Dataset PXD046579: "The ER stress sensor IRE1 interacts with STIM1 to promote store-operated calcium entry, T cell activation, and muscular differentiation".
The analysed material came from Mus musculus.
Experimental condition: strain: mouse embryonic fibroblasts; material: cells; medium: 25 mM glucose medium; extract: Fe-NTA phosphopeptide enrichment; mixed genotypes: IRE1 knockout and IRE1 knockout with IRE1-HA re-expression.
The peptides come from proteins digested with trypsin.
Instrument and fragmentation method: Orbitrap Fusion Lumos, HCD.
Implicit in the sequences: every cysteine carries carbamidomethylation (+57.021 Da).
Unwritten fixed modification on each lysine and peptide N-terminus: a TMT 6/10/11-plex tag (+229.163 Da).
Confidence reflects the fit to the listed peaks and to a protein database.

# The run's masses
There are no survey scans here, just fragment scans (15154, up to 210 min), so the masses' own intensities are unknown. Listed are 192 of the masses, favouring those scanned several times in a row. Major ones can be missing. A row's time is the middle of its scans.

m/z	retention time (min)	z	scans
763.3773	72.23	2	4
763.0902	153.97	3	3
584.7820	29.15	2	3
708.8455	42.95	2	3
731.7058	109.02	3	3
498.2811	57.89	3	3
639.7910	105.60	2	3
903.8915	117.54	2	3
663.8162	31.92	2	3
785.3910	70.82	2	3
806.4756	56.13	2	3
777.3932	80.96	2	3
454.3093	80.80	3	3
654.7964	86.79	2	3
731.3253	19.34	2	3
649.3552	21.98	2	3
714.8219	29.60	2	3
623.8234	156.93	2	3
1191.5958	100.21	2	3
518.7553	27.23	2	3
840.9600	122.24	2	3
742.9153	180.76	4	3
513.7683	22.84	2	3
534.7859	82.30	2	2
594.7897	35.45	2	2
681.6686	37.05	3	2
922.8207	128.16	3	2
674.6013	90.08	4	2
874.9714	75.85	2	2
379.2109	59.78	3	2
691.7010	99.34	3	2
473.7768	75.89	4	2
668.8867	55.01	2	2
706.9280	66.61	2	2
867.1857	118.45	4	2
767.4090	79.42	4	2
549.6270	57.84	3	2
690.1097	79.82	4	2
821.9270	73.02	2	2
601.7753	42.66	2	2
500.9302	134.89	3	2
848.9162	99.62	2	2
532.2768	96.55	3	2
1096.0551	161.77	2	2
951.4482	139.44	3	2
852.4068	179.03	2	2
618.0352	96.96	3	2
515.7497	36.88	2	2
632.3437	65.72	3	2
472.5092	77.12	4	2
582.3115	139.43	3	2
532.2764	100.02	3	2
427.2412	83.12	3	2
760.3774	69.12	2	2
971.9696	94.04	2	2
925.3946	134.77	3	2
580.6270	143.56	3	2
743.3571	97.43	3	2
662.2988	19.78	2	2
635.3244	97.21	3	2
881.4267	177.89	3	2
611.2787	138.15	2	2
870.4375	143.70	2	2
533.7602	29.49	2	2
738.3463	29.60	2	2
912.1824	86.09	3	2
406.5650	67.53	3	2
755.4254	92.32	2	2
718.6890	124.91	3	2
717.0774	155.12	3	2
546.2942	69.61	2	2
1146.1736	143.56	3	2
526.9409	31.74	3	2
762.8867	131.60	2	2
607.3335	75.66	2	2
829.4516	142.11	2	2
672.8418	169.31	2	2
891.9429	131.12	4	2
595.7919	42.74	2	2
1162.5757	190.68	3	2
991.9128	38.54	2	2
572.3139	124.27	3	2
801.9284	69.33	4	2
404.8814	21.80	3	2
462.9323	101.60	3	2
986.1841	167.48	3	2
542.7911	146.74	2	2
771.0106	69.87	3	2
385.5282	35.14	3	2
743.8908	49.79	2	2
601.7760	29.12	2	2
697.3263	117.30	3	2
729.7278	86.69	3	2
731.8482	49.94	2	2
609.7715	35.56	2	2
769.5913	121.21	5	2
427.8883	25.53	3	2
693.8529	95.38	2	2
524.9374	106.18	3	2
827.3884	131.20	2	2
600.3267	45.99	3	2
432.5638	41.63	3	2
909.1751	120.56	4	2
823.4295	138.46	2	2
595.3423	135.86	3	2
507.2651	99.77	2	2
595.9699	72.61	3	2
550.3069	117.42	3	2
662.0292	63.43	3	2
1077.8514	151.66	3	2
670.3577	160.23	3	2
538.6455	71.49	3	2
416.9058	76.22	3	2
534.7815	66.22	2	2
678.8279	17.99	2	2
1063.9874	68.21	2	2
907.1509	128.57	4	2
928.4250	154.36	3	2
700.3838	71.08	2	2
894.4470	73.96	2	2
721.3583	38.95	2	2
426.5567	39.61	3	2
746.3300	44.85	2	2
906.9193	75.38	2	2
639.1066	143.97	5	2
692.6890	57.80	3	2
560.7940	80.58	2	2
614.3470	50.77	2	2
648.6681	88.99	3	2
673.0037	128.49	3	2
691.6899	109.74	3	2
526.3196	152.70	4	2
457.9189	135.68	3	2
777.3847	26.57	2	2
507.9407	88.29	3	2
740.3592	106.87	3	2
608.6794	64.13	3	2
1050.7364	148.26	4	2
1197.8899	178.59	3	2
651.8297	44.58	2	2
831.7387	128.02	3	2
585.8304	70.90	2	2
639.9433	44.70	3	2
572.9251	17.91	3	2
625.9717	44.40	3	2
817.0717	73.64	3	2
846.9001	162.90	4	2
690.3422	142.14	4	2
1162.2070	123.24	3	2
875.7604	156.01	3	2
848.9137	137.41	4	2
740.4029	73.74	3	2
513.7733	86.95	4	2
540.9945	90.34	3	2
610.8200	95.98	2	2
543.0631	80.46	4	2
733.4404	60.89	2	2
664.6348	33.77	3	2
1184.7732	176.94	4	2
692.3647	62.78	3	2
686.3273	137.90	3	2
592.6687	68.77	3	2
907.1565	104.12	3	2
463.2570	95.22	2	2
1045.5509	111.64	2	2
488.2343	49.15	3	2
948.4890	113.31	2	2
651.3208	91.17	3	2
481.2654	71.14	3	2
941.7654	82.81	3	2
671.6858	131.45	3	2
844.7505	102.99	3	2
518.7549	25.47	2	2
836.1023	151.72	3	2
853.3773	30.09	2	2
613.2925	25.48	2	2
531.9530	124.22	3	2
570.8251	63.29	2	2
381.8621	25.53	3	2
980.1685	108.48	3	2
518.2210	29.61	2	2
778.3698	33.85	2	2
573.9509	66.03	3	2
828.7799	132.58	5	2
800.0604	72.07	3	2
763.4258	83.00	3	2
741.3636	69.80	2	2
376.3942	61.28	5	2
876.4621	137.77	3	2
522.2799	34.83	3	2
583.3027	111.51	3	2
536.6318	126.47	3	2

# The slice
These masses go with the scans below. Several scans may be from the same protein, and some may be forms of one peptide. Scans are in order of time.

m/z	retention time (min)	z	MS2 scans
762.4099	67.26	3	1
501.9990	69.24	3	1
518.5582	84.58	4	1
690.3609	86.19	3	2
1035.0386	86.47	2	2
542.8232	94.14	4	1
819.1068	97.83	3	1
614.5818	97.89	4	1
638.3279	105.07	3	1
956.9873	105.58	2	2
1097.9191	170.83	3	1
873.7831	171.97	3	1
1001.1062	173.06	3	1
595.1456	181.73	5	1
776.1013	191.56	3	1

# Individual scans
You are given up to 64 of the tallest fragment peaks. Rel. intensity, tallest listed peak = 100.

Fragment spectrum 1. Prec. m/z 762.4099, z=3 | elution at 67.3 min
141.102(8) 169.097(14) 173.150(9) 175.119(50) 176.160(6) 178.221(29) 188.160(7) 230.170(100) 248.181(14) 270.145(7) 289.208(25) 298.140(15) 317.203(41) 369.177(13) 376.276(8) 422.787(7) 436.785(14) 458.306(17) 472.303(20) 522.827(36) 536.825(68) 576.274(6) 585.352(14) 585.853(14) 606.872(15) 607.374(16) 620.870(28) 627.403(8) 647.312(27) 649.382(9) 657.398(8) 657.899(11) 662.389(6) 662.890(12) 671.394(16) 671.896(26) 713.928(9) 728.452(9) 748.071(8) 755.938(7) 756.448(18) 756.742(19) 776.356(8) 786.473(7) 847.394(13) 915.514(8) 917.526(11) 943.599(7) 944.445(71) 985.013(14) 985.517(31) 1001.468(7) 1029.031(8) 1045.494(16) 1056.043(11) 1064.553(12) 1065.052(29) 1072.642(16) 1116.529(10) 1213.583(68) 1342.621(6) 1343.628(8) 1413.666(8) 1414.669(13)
Possible identities:
1) SPTKAEPATPAEAAQSDR | 99%
Protein: Myb-binding protein 1A (Mybbp1a, Q7TPV4)
Fragment assignments: {"141.102": "PA-CO internal", "169.097": "PA internal", "175.119": "y1+", "230.170": "whole tag", "270.145": "PAT internal", "289.208": "a1+", "298.140": "AEP internal", "317.203": "b1+", "369.177": "AEPA internal", "436.785": "b4++", "472.303": "b5++", "536.825": "b6++", "576.274": "y5+", "585.352": "b7++", "585.853": "b7++ isotope", "620.870": "b8++", "627.403": "PTKA internal", "647.312": "y6+", "662.389": "b9-H2O++", "671.394": "b9++", "671.896": "b9++ isotope", "756.448": "PTKAE internal", "756.742": "p-NH3+++", "776.356": "y7+", "847.394": "y8+", "943.599": "b5+", "944.445": "y9+", "985.013": "y17++", "985.517": "y17++ isotope", "1045.494": "y10+", "1072.642": "b6+", "1116.529": "y11+", "1213.583": "y12+", "1342.621": "y13+", "1343.628": "y13+ isotope", "1413.666": "y14+"}

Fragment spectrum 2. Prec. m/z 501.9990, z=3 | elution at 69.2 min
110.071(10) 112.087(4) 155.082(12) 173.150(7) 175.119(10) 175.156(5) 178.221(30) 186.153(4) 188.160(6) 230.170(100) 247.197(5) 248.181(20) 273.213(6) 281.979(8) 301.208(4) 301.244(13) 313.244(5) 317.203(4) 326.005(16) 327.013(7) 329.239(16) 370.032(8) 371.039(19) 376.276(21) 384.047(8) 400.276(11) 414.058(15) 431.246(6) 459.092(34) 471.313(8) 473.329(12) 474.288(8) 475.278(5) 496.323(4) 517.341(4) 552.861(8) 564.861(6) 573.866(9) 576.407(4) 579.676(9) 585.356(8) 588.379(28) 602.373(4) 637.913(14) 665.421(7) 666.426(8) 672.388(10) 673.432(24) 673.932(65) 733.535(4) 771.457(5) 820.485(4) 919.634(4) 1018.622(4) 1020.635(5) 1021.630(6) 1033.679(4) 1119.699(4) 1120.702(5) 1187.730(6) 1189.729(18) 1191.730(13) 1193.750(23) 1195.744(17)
Possible identities:
1) VAANSVKK | 99%
Protein: Myb-binding protein 1A (Mybbp1a, Q7TPV4)
Fragment assignments: {"230.170": "whole tag", "301.244": "a1+", "329.239": "b1+", "376.276": "y1+", "400.276": "b2+", "471.313": "b3+", "496.323": "p-NH3+++", "517.341": "y5++", "552.861": "y6++", "564.861": "b7++", "585.356": "b4+", "588.379": "y7++", "672.388": "b5+", "733.535": "y2+", "771.457": "b6+", "919.634": "y4+", "1033.679": "y5+"}

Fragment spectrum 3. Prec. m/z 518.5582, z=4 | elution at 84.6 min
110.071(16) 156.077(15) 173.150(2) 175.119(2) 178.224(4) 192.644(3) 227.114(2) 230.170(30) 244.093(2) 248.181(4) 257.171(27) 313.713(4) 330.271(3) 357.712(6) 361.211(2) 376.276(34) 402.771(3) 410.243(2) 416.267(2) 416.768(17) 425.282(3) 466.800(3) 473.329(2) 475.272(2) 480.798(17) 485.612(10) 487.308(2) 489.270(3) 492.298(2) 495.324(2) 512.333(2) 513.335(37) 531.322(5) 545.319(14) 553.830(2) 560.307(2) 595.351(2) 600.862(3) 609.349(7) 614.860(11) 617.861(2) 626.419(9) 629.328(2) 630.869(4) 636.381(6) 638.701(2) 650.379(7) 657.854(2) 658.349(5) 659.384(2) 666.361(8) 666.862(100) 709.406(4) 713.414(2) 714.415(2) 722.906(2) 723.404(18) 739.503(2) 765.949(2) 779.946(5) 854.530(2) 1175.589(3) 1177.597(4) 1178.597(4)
Possible identities:
1) GSTKQEQDLLHK | 99%
Protein: Myb-binding protein 1A (Mybbp1a, Q7TPV4)
Fragment assignments: {"110.071": "imm. H", "230.170": "whole tag", "244.093": "QD internal", "257.171": "y2++", "313.713": "y3++", "376.276": "y1+", "416.768": "b4++", "475.272": "b3+", "480.798": "b5++", "495.324": "y2-H2O+", "513.335": "y2+", "545.319": "b6++", "609.349": "b7++", "626.419": "y3+", "657.854": "b8-H2O++", "658.349": "b8-NH3++", "666.862": "b8++", "723.404": "b9++", "739.503": "y4+", "779.946": "b10++", "854.530": "y5+"}

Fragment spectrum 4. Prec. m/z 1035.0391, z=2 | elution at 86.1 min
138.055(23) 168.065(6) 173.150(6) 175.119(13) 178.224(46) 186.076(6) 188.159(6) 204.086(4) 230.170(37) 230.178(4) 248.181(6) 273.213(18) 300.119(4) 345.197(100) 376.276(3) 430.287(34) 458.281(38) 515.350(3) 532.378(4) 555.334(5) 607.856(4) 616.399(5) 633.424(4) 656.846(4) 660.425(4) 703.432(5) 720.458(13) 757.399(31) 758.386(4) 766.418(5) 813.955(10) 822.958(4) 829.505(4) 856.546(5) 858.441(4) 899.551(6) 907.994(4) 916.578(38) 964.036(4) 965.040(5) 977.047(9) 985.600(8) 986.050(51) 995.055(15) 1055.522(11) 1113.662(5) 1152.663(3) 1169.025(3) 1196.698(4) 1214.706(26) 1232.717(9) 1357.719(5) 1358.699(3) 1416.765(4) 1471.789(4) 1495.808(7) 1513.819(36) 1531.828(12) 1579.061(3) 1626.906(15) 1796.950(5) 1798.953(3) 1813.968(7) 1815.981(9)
Possible identities:
1) DIPSDTQS[+79.9663]PVSTKR | 99%
Protein: Myb-binding protein 1A (Mybbp1a, Q7TPV4)
Fragment assignments: {"175.119": "y1+", "230.170": "whole tag", "300.119": "PSD internal", "345.197": "b1+", "430.287": "a2+", "458.281": "b2+", "515.350": "y2-NH3+", "532.378": "y2+", "555.334": "b3+", "607.856": "y9-H3PO4++", "616.399": "y3-NH3+", "633.424": "y3+", "656.846": "y9++", "703.432": "y4-NH3+", "720.458": "y4+", "757.399": "b5+", "813.955": "y13-H3PO4++", "858.441": "b6+", "899.551": "y6-NH3+", "916.578": "y6+", "985.600": "y7-H3PO4+", "986.050": "p-H3PO4++", "1055.522": "b8-H3PO4+", "1113.662": "y8-H3PO4+", "1214.706": "y9-H3PO4+", "1416.765": "y11-H3PO4+", "1513.819": "y12-H3PO4+", "1626.906": "y13-H3PO4+"}

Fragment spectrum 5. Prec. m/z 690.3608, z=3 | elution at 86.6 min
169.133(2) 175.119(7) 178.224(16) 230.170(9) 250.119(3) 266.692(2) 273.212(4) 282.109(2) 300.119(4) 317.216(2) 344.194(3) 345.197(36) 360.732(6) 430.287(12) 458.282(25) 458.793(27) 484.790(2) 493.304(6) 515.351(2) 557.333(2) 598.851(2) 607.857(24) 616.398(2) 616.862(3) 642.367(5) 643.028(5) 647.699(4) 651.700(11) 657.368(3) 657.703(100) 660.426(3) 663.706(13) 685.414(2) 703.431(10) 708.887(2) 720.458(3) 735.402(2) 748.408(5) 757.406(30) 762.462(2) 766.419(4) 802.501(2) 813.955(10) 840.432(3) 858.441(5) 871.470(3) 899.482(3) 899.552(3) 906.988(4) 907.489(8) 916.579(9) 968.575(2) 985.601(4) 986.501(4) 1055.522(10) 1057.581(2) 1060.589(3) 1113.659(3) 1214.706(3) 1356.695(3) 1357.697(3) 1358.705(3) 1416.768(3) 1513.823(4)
Same neutral mass as scan 4, in a different charge state and at about the same time. Recurring here: that scan's b1+, b2+, b6+, y1+, y4+ and y6+.
Possible identities:
1) DIPSDTQS[+79.9663]PVSTKR | 99%
Protein: Myb-binding protein 1A (Mybbp1a, Q7TPV4)
Fragment assignments: {"175.119": "y1+", "230.170": "whole tag", "266.692": "y2++", "282.109": "PSD-H2O internal", "300.119": "PSD internal", "317.216": "y3++", "345.197": "b1+", "360.732": "y4++", "430.287": "a2+", "458.282": "b2+", "458.793": "y6++", "493.304": "y7-H3PO4++", "515.351": "y2-NH3+", "557.333": "y8-H3PO4++", "607.857": "y9-H3PO4++", "616.398": "y3-NH3+", "642.367": "b4+", "657.703": "p-H3PO4+++", "703.431": "y4-NH3+", "708.887": "y11-H3PO4++", "720.458": "y4+", "802.501": "y5-NH3+", "813.955": "y13-H3PO4++", "840.432": "b6-H2O+", "858.441": "b6+", "899.552": "y6-NH3+", "916.579": "y6+", "985.601": "y7-H3PO4+", "986.501": "b7+", "1055.522": "b8-H3PO4+", "1113.659": "y8-H3PO4+", "1214.706": "y9-H3PO4+", "1416.768": "y11-H3PO4+", "1513.823": "y12-H3PO4+"}

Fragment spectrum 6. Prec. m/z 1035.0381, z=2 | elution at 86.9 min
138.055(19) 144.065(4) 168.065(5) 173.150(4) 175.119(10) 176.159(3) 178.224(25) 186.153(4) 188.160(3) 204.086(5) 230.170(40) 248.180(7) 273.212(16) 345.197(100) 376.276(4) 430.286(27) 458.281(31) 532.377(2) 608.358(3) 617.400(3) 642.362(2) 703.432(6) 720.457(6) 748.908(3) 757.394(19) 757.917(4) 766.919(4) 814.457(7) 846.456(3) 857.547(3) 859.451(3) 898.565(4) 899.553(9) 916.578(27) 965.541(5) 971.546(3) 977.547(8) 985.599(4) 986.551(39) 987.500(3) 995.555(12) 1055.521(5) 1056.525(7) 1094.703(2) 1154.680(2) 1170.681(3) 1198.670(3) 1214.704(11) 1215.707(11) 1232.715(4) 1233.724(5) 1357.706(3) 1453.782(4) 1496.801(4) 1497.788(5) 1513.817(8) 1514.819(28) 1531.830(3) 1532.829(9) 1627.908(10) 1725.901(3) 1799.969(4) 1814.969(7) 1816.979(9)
Same neutral mass as scan 5, in a different charge state and at about the same time. Shared peaks include scan 5's b1+, b2+, b4+, y1+, y4+ and y6+.
Possible identities:
1) DIPSDTQS[+79.9663]PVSTKR | 98%
Protein: Myb-binding protein 1A (Mybbp1a, Q7TPV4)
Fragment assignments: {"175.119": "y1+", "230.170": "whole tag", "345.197": "b1+", "430.286": "a2+", "458.281": "b2+", "532.377": "y2+", "642.362": "b4+", "703.432": "y4-NH3+", "720.457": "y4+", "757.394": "b5+", "898.565": "y6-H2O+", "899.553": "y6-NH3+", "916.578": "y6+", "985.599": "y7-H3PO4+", "1055.521": "b8-H3PO4+", "1214.704": "y9-H3PO4+", "1215.707": "y9-H3PO4+ isotope", "1513.817": "y12-H3PO4+"}

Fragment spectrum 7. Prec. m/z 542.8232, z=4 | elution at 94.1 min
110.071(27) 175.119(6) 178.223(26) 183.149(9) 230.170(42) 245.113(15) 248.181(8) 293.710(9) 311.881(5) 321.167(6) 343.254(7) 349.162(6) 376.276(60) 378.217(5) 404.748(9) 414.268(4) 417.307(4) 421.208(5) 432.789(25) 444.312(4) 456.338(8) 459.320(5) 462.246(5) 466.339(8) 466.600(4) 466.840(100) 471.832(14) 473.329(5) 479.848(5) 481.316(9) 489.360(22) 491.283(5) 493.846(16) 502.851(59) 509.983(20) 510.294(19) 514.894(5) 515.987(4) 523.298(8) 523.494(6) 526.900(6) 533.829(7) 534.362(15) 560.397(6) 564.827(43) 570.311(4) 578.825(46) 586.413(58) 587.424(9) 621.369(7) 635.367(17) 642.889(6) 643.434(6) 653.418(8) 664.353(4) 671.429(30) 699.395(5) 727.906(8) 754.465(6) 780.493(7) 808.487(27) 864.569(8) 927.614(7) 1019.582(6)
Possible identities:
1) ILSQHPNHLQGQPIK | 99%
Protein: Myb-binding protein 1A (Mybbp1a, Q7TPV4)
Fragment assignments: {"110.071": "imm. H", "230.170": "whole tag", "293.710": "y3++", "343.254": "b1+", "349.162": "HPN internal", "376.276": "y1+", "404.748": "b5++", "456.338": "b2+", "462.246": "PNHL internal", "466.600": "b10+++", "489.360": "y2+", "510.294": "b7++", "570.311": "b8-NH3++", "578.825": "b8++", "586.413": "y3+", "635.367": "b9++", "643.434": "a4+", "653.418": "b4-H2O+", "671.429": "b4+", "699.395": "b10++", "727.906": "b11++", "754.465": "y5-NH3+", "780.493": "a5+", "808.487": "b5+", "1019.582": "b7+"}

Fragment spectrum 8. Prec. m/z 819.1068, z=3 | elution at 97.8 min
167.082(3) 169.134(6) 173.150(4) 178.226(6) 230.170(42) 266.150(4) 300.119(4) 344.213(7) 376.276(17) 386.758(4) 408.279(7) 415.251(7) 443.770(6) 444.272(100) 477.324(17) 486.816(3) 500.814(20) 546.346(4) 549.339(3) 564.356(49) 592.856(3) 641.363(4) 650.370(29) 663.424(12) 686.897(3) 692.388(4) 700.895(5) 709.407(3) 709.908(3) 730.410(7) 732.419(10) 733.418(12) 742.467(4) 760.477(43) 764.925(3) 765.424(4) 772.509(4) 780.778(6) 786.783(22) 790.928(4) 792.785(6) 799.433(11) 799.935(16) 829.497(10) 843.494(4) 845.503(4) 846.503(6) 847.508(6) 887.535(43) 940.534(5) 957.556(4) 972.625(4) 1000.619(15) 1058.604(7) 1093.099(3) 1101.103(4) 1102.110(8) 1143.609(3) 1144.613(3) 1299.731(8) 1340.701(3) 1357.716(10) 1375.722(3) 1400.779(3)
Possible identities:
1) NAKDIPSDTQS[+79.9663]PVSTK | 99%
Protein: Myb-binding protein 1A (Mybbp1a, Q7TPV4)
Fragment assignments: {"230.170": "whole tag", "300.119": "PSD internal", "344.213": "b1+", "376.276": "y1+", "386.758": "b3++", "415.251": "b2+", "444.272": "b4++", "477.324": "y2+", "500.814": "b5++", "546.346": "y3-H2O+", "549.339": "b6++", "564.356": "y3+", "592.856": "b7++", "641.363": "b8-H2O++", "650.370": "b8++", "663.424": "y4+", "700.895": "b9++", "742.467": "y5-H2O+", "760.477": "y5+", "764.925": "b10++", "765.424": "b10++ isotope", "772.509": "b3+", "799.433": "b11-H3PO4++", "799.935": "b11-H3PO4++ isotope", "829.497": "y6-H3PO4+", "887.535": "b4+", "957.556": "y7-H3PO4+", "972.625": "a5+", "1000.619": "b5+", "1058.604": "y8-H3PO4+", "1299.731": "b8+", "1357.716": "y11-H3PO4+", "1400.779": "b9+"}

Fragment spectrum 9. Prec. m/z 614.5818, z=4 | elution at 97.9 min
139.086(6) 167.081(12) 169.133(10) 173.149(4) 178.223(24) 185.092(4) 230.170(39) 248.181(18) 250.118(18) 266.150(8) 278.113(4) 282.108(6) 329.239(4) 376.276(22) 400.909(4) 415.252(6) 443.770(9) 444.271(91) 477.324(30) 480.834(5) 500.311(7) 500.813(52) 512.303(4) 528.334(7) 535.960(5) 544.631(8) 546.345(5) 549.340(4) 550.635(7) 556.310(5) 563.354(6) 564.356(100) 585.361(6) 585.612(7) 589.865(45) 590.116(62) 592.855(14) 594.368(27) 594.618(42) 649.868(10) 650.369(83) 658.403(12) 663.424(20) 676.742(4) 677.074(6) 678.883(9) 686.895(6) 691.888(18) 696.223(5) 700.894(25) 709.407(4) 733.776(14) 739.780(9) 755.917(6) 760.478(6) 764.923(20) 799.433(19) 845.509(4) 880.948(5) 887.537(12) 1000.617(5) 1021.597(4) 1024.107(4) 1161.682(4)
The same neutral mass as scan 8, at another charge and at about the same time. Recurring here: scan 8's b8++, b9++, b10++, y1+, y2+, y3+, y4+ and y5+.
Possible identities:
1) NAKDIPSDTQS[+79.9663]PVSTK | 90%
2) NAKDIPSDT[+79.9663]QSPVSTK | 10%
Localization is not certain.
Protein: Myb-binding protein 1A (Mybbp1a, Q7TPV4)
Fragment assignments (first sequence): {"167.081": "PS-H2O internal", "185.092": "PS internal", "230.170": "whole tag", "376.276": "y1+", "415.252": "b2+", "444.271": "b4++", "477.324": "y2+", "500.813": "b5++", "546.345": "y3-H2O+", "549.340": "b6++", "564.356": "y3+", "592.855": "b7++", "650.369": "b8++", "663.424": "y4+", "691.888": "b9-H2O++", "696.223": "PSDTQS[+79.9663] internal", "700.894": "b9++", "755.917": "b10-H2O++", "760.478": "y5+", "764.923": "b10++", "799.433": "b11-H3PO4++", "887.537": "b4+", "1000.617": "b5+"}

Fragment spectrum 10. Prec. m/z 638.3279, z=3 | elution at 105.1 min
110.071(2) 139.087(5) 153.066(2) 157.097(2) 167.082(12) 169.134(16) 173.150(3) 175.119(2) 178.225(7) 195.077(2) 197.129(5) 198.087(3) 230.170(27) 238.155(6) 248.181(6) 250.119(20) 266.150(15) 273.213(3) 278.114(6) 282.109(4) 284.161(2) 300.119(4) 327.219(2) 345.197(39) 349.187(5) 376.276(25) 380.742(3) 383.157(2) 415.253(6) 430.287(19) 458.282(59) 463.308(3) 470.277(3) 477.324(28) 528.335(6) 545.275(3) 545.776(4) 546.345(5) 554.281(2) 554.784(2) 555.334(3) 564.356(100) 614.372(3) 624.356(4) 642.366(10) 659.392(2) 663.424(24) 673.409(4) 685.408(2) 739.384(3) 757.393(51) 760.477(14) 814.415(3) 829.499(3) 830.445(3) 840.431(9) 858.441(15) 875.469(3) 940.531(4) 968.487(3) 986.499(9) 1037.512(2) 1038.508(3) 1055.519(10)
Compared with scan 5, this peptide measures about 156.10 Da lighter. Recurring here: scan 5's b1+, b2+, b4+, b6+ and b7+. Moved by the same mass, divided by the ion's charge: that scan's y4+ to 564.356 (y3+ here), y6+ to 760.477 (y5+ here), y6++ to 380.742 (y5++ here).
Possible identities:
1) DIPSDTQS[+79.9663]PVSTK | 99%
Protein: Myb-binding protein 1A (Mybbp1a, Q7TPV4)
Fragment assignments: {"169.134": "PV-CO internal", "197.129": "PV internal", "230.170": "whole tag", "266.150": "PVS-H2O internal", "282.109": "PSD-H2O internal", "284.161": "PVS internal", "300.119": "PSD internal", "345.197": "b1+", "376.276": "y1+", "380.742": "y5++", "415.253": "y6-H3PO4++", "430.287": "a2+", "458.282": "b2+", "477.324": "y2+", "546.345": "y3-H2O+", "555.334": "b3+", "564.356": "y3+", "614.372": "a4+", "624.356": "b4-H2O+", "642.366": "b4+", "663.424": "y4+", "739.384": "b5-H2O+", "757.393": "b5+", "760.477": "y5+", "829.499": "y6-H3PO4+", "830.445": "a6+", "840.431": "b6-H2O+", "858.441": "b6+", "968.487": "b7-H2O+", "986.499": "b7+", "1038.508": "y7-NH3+"}

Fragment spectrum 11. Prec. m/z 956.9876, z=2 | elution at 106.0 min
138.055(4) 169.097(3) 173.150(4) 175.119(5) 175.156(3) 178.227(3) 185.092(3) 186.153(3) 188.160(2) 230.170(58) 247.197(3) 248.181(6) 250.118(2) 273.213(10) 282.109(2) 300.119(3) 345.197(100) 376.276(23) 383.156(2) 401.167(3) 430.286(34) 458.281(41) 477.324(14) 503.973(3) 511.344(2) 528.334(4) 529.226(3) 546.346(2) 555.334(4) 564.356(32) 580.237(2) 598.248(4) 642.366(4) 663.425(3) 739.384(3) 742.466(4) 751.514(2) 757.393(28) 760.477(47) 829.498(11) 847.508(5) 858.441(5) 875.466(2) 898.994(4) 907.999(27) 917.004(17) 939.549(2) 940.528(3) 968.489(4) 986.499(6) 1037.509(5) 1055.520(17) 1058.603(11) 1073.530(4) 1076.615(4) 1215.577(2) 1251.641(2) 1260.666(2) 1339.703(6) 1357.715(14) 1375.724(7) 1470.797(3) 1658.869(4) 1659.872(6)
Same neutral mass as scan 10, at another charge. Shared peaks include scan 10's b5+, b6+, b7+, y1+, y2+, y3+, y4+ and y5+.
Possible identities:
1) DIPSDTQS[+79.9663]PVSTK | 95%
Protein: Myb-binding protein 1A (Mybbp1a, Q7TPV4)
Fragment assignments: {"185.092": "PS internal", "230.170": "whole tag", "282.109": "PSD-H2O internal", "300.119": "PSD internal", "345.197": "b1+", "376.276": "y1+", "401.167": "PSDT internal", "430.286": "a2+", "458.281": "b2+", "477.324": "y2+", "529.226": "PSDTQ internal", "546.346": "y3-H2O+", "555.334": "b3+", "564.356": "y3+", "642.366": "b4+", "663.425": "y4+", "739.384": "b5-H2O+", "742.466": "y5-H2O+", "757.393": "b5+", "760.477": "y5+", "829.498": "y6-H3PO4+", "858.441": "b6+", "907.999": "p-H3PO4++", "968.489": "b7-H2O+", "986.499": "b7+", "1058.603": "y8-H3PO4+", "1251.641": "b10-H3PO4+", "1260.666": "y10-H3PO4+", "1357.715": "y11-H3PO4+", "1470.797": "y12-H3PO4+"}

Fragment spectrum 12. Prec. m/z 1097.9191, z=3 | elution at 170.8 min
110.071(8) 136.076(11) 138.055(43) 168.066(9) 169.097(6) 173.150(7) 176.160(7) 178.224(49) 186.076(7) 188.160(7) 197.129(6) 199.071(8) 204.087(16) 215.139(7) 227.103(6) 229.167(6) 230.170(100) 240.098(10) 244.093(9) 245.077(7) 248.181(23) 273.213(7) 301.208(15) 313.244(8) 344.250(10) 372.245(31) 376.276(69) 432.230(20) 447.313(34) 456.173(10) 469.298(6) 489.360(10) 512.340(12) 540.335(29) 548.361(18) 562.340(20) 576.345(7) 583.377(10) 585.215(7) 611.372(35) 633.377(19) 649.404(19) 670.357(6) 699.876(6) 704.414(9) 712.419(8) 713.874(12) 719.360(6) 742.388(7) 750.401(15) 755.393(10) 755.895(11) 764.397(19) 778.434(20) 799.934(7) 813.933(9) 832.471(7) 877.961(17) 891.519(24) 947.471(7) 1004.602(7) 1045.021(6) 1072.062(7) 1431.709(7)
Possible identities:
1) SDIKNYCSTVQYGNAQIIECLK | 99%
Protein: Golgi apparatus protein 1 (Glg1, Q61543)
Fragment assignments: {"136.076": "imm. Y", "230.170": "whole tag", "376.276": "y1+", "432.230": "b2+", "489.360": "y2+", "670.357": "b7++", "713.874": "b8++", "755.393": "b9-H2O++", "755.895": "b9-H2O++ isotope", "764.397": "b9++", "778.434": "y4+", "813.933": "b10++", "877.961": "b11++", "891.519": "y5+", "1004.602": "y6+", "1045.021": "b14++"}

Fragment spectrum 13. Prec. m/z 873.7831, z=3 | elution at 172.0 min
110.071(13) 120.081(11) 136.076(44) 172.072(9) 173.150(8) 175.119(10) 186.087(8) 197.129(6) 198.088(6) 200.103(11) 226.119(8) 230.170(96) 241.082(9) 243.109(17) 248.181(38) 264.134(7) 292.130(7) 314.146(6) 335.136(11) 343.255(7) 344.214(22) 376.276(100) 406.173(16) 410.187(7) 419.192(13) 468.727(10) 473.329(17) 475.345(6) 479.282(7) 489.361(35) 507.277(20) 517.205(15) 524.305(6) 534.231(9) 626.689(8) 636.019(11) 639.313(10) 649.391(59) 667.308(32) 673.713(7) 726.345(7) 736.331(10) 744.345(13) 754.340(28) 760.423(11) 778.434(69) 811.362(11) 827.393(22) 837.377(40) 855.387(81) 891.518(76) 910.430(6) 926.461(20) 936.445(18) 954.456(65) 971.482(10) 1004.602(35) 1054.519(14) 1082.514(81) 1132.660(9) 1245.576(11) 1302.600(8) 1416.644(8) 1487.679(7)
Compared with scan 12, the neutral mass is about 672.41 Da lighter. Recurring here: scan 12's y1+, y2+, y4+, y5+ and y6+.
Possible identities:
1) NYCSTVQYGNAQIIECLK | 99%
Protein: Golgi apparatus protein 1 (Glg1, Q61543)
Fragment assignments: {"136.076": "imm. Y", "172.072": "GN internal", "186.087": "NA internal", "200.103": "AQ internal", "230.170": "whole tag", "243.109": "GNA internal", "264.134": "QY-CO internal", "292.130": "QY internal", "314.146": "NAQ internal", "335.136": "YGN internal", "344.214": "b1+", "376.276": "y1+", "406.173": "YGNA internal", "479.282": "a2+", "489.361": "y2+", "507.277": "b2+", "639.313": "a3+", "649.391": "y3+", "667.308": "b3+", "726.345": "a4+", "736.331": "b4-H2O+", "754.340": "b4+", "760.423": "y4-H2O+", "778.434": "y4+", "827.393": "a5+", "837.377": "b5-H2O+", "855.387": "b5+", "891.518": "y5+", "926.461": "a6+", "936.445": "b6-H2O+", "954.456": "b6+", "1004.602": "y6+", "1054.519": "a7+", "1082.514": "b7+", "1132.660": "y7+", "1245.576": "b8+", "1302.600": "b9+", "1416.644": "b10+", "1487.679": "b11+"}

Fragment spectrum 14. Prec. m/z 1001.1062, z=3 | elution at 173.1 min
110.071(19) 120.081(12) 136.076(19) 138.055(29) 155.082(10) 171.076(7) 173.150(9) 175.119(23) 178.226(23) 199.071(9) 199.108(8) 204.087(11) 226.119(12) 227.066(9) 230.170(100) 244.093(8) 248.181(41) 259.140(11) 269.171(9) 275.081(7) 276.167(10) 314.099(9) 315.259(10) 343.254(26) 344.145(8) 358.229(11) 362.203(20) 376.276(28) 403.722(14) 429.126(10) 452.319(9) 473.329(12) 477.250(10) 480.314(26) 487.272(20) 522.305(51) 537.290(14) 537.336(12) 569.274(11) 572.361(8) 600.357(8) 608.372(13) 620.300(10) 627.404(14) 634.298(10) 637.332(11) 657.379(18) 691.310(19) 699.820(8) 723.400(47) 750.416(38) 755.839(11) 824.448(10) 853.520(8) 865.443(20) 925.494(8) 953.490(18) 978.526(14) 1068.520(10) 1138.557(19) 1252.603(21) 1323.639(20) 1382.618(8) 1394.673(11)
Possible identities:
1) LHGADTEDS[+79.9663]EDQAANCLDLDFVTR | 99%
Protein: Myb-binding protein 1A (Mybbp1a, Q7TPV4)
Fragment assignments: {"110.071": "imm. H", "120.081": "imm. F", "175.119": "y1+", "230.170": "whole tag", "244.093": "DQ internal", "259.140": "y2-NH3+", "269.171": "b3++", "275.081": "NC internal", "276.167": "y2+", "315.259": "a1+", "343.254": "b1+", "344.145": "DLD internal", "362.203": "b5++", "403.722": "b6-H2O++", "452.319": "a2+", "477.250": "b7++", "480.314": "b2+", "522.305": "y4+", "537.336": "b3+", "569.274": "b9-H3PO4++", "608.372": "b4+", "620.300": "y5-NH3+", "637.332": "y5+", "691.310": "b11-H3PO4++", "723.400": "b5+", "750.416": "y6+", "824.448": "b6+", "865.443": "y7+", "925.494": "a7+", "953.490": "b7+", "978.526": "y8+", "1068.520": "b8+", "1138.557": "y9+", "1252.603": "y10+", "1323.639": "y11+", "1394.673": "y12+"}

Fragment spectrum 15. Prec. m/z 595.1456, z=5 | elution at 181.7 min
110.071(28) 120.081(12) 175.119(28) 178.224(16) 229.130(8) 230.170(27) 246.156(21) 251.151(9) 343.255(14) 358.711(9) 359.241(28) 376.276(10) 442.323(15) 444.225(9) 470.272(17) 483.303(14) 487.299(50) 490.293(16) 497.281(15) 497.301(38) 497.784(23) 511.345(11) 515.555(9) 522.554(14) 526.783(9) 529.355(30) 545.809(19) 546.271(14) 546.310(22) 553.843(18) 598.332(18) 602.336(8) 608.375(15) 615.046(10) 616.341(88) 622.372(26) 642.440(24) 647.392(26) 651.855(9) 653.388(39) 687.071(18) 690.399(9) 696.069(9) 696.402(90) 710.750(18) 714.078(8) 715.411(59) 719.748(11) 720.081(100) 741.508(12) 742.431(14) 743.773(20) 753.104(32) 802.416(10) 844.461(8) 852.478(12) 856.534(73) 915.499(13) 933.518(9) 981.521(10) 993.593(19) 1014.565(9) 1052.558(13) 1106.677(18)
Possible identities:
1) LVSLVDHLHLEKDEAVVEQIAR | 99%
Protein: Myb-binding protein 1A (Mybbp1a, Q7TPV4)
Fragment assignments: {"110.071": "imm. H", "175.119": "y1+", "229.130": "y2-NH3+", "230.170": "whole tag", "246.156": "y2+", "251.151": "HL internal", "343.255": "b1+", "359.241": "y3+", "442.323": "b2+", "470.272": "y4-NH3+", "487.299": "y4+", "497.301": "b7++", "511.345": "b3-H2O+", "529.355": "b3+", "553.843": "b8++", "598.332": "y5-H2O+", "602.336": "EKD internal", "615.046": "b12+++", "616.341": "y5+", "622.372": "b9++", "642.440": "b4+", "653.388": "b13+++", "696.402": "b14+++", "715.411": "y6+", "720.081": "b15+++", "741.508": "b5+", "753.104": "b16+++", "856.534": "b6+", "933.518": "y14++", "993.593": "b7+", "1014.565": "y9+", "1106.677": "b8+"}

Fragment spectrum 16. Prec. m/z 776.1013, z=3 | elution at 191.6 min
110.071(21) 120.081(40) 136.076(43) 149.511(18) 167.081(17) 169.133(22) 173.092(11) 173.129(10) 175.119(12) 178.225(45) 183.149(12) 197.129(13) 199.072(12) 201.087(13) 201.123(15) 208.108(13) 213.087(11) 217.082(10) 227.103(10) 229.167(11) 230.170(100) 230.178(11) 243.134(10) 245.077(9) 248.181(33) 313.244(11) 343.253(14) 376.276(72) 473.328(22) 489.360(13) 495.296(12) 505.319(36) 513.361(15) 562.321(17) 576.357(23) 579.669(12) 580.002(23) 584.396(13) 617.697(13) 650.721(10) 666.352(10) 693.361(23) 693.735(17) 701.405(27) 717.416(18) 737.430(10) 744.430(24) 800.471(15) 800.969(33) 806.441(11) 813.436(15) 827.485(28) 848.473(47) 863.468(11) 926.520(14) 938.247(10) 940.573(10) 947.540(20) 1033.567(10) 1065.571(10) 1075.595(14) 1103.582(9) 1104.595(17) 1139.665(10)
Possible identities:
1) ITGEAFVQFASQELAEK | 85%
Protein: Heterogeneous nuclear ribonucleoprotein F (Hnrnpf, Q9Z2X1)
Fragment assignments: {"120.081": "imm. F", "230.170": "whole tag", "343.253": "b1+", "376.276": "y1+", "473.328": "a3+", "505.319": "y2+", "576.357": "y3+", "701.405": "b5+", "800.471": "y5-H2O+", "813.436": "y12++", "848.473": "b6+", "947.540": "b7+", "1033.567": "y7+", "1075.595": "b8+", "1104.595": "y8+"}

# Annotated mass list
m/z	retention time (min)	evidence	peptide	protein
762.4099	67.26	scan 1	SPTKAEPATPAEAAQSDR	Mybbp1a
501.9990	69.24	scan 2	VAANSVKK	Mybbp1a
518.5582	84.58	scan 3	GSTKQEQDLLHK	Mybbp1a
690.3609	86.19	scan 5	DIPSDTQS[+79.9663]PVSTKR	Mybbp1a
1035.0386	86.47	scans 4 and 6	DIPSDTQS[+79.9663]PVSTKR	Mybbp1a
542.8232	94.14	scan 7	ILSQHPNHLQGQPIK	Mybbp1a
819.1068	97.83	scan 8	NAKDIPSDTQS[+79.9663]PVSTK	Mybbp1a
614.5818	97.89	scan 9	NAKDIPSDTQS[+79.9663]PVSTK (site uncertain)	Mybbp1a
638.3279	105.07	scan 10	DIPSDTQS[+79.9663]PVSTK	Mybbp1a
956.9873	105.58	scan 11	DIPSDTQS[+79.9663]PVSTK	Mybbp1a
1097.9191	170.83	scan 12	SDIKNYCSTVQYGNAQIIECLK	Glg1
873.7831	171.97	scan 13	NYCSTVQYGNAQIIECLK	Glg1
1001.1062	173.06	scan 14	LHGADTEDS[+79.9663]EDQAANCLDLDFVTR	Mybbp1a
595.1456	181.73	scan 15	LVSLVDHLHLEKDEAVVEQIAR	Mybbp1a
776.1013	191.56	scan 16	ITGEAFVQFASQELAEK	Hnrnpf

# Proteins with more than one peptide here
- Scans 1, 2, 3, 4, 5, 6, 7, 8, 9, 10, 11, 14 and 15: 9 peptides of Myb-binding protein 1A (Mybbp1a, Q7TPV4). These scans cover residues 6-23, 163-177, 251-258, 454-475, 863-874, 948-971 and 1154-1170 of its 1344 residues.
- Scans 12 and 13: 2 peptides of Golgi apparatus protein 1 (Glg1, Q61543). These scans cover residues 824-845 of its 1175 residues.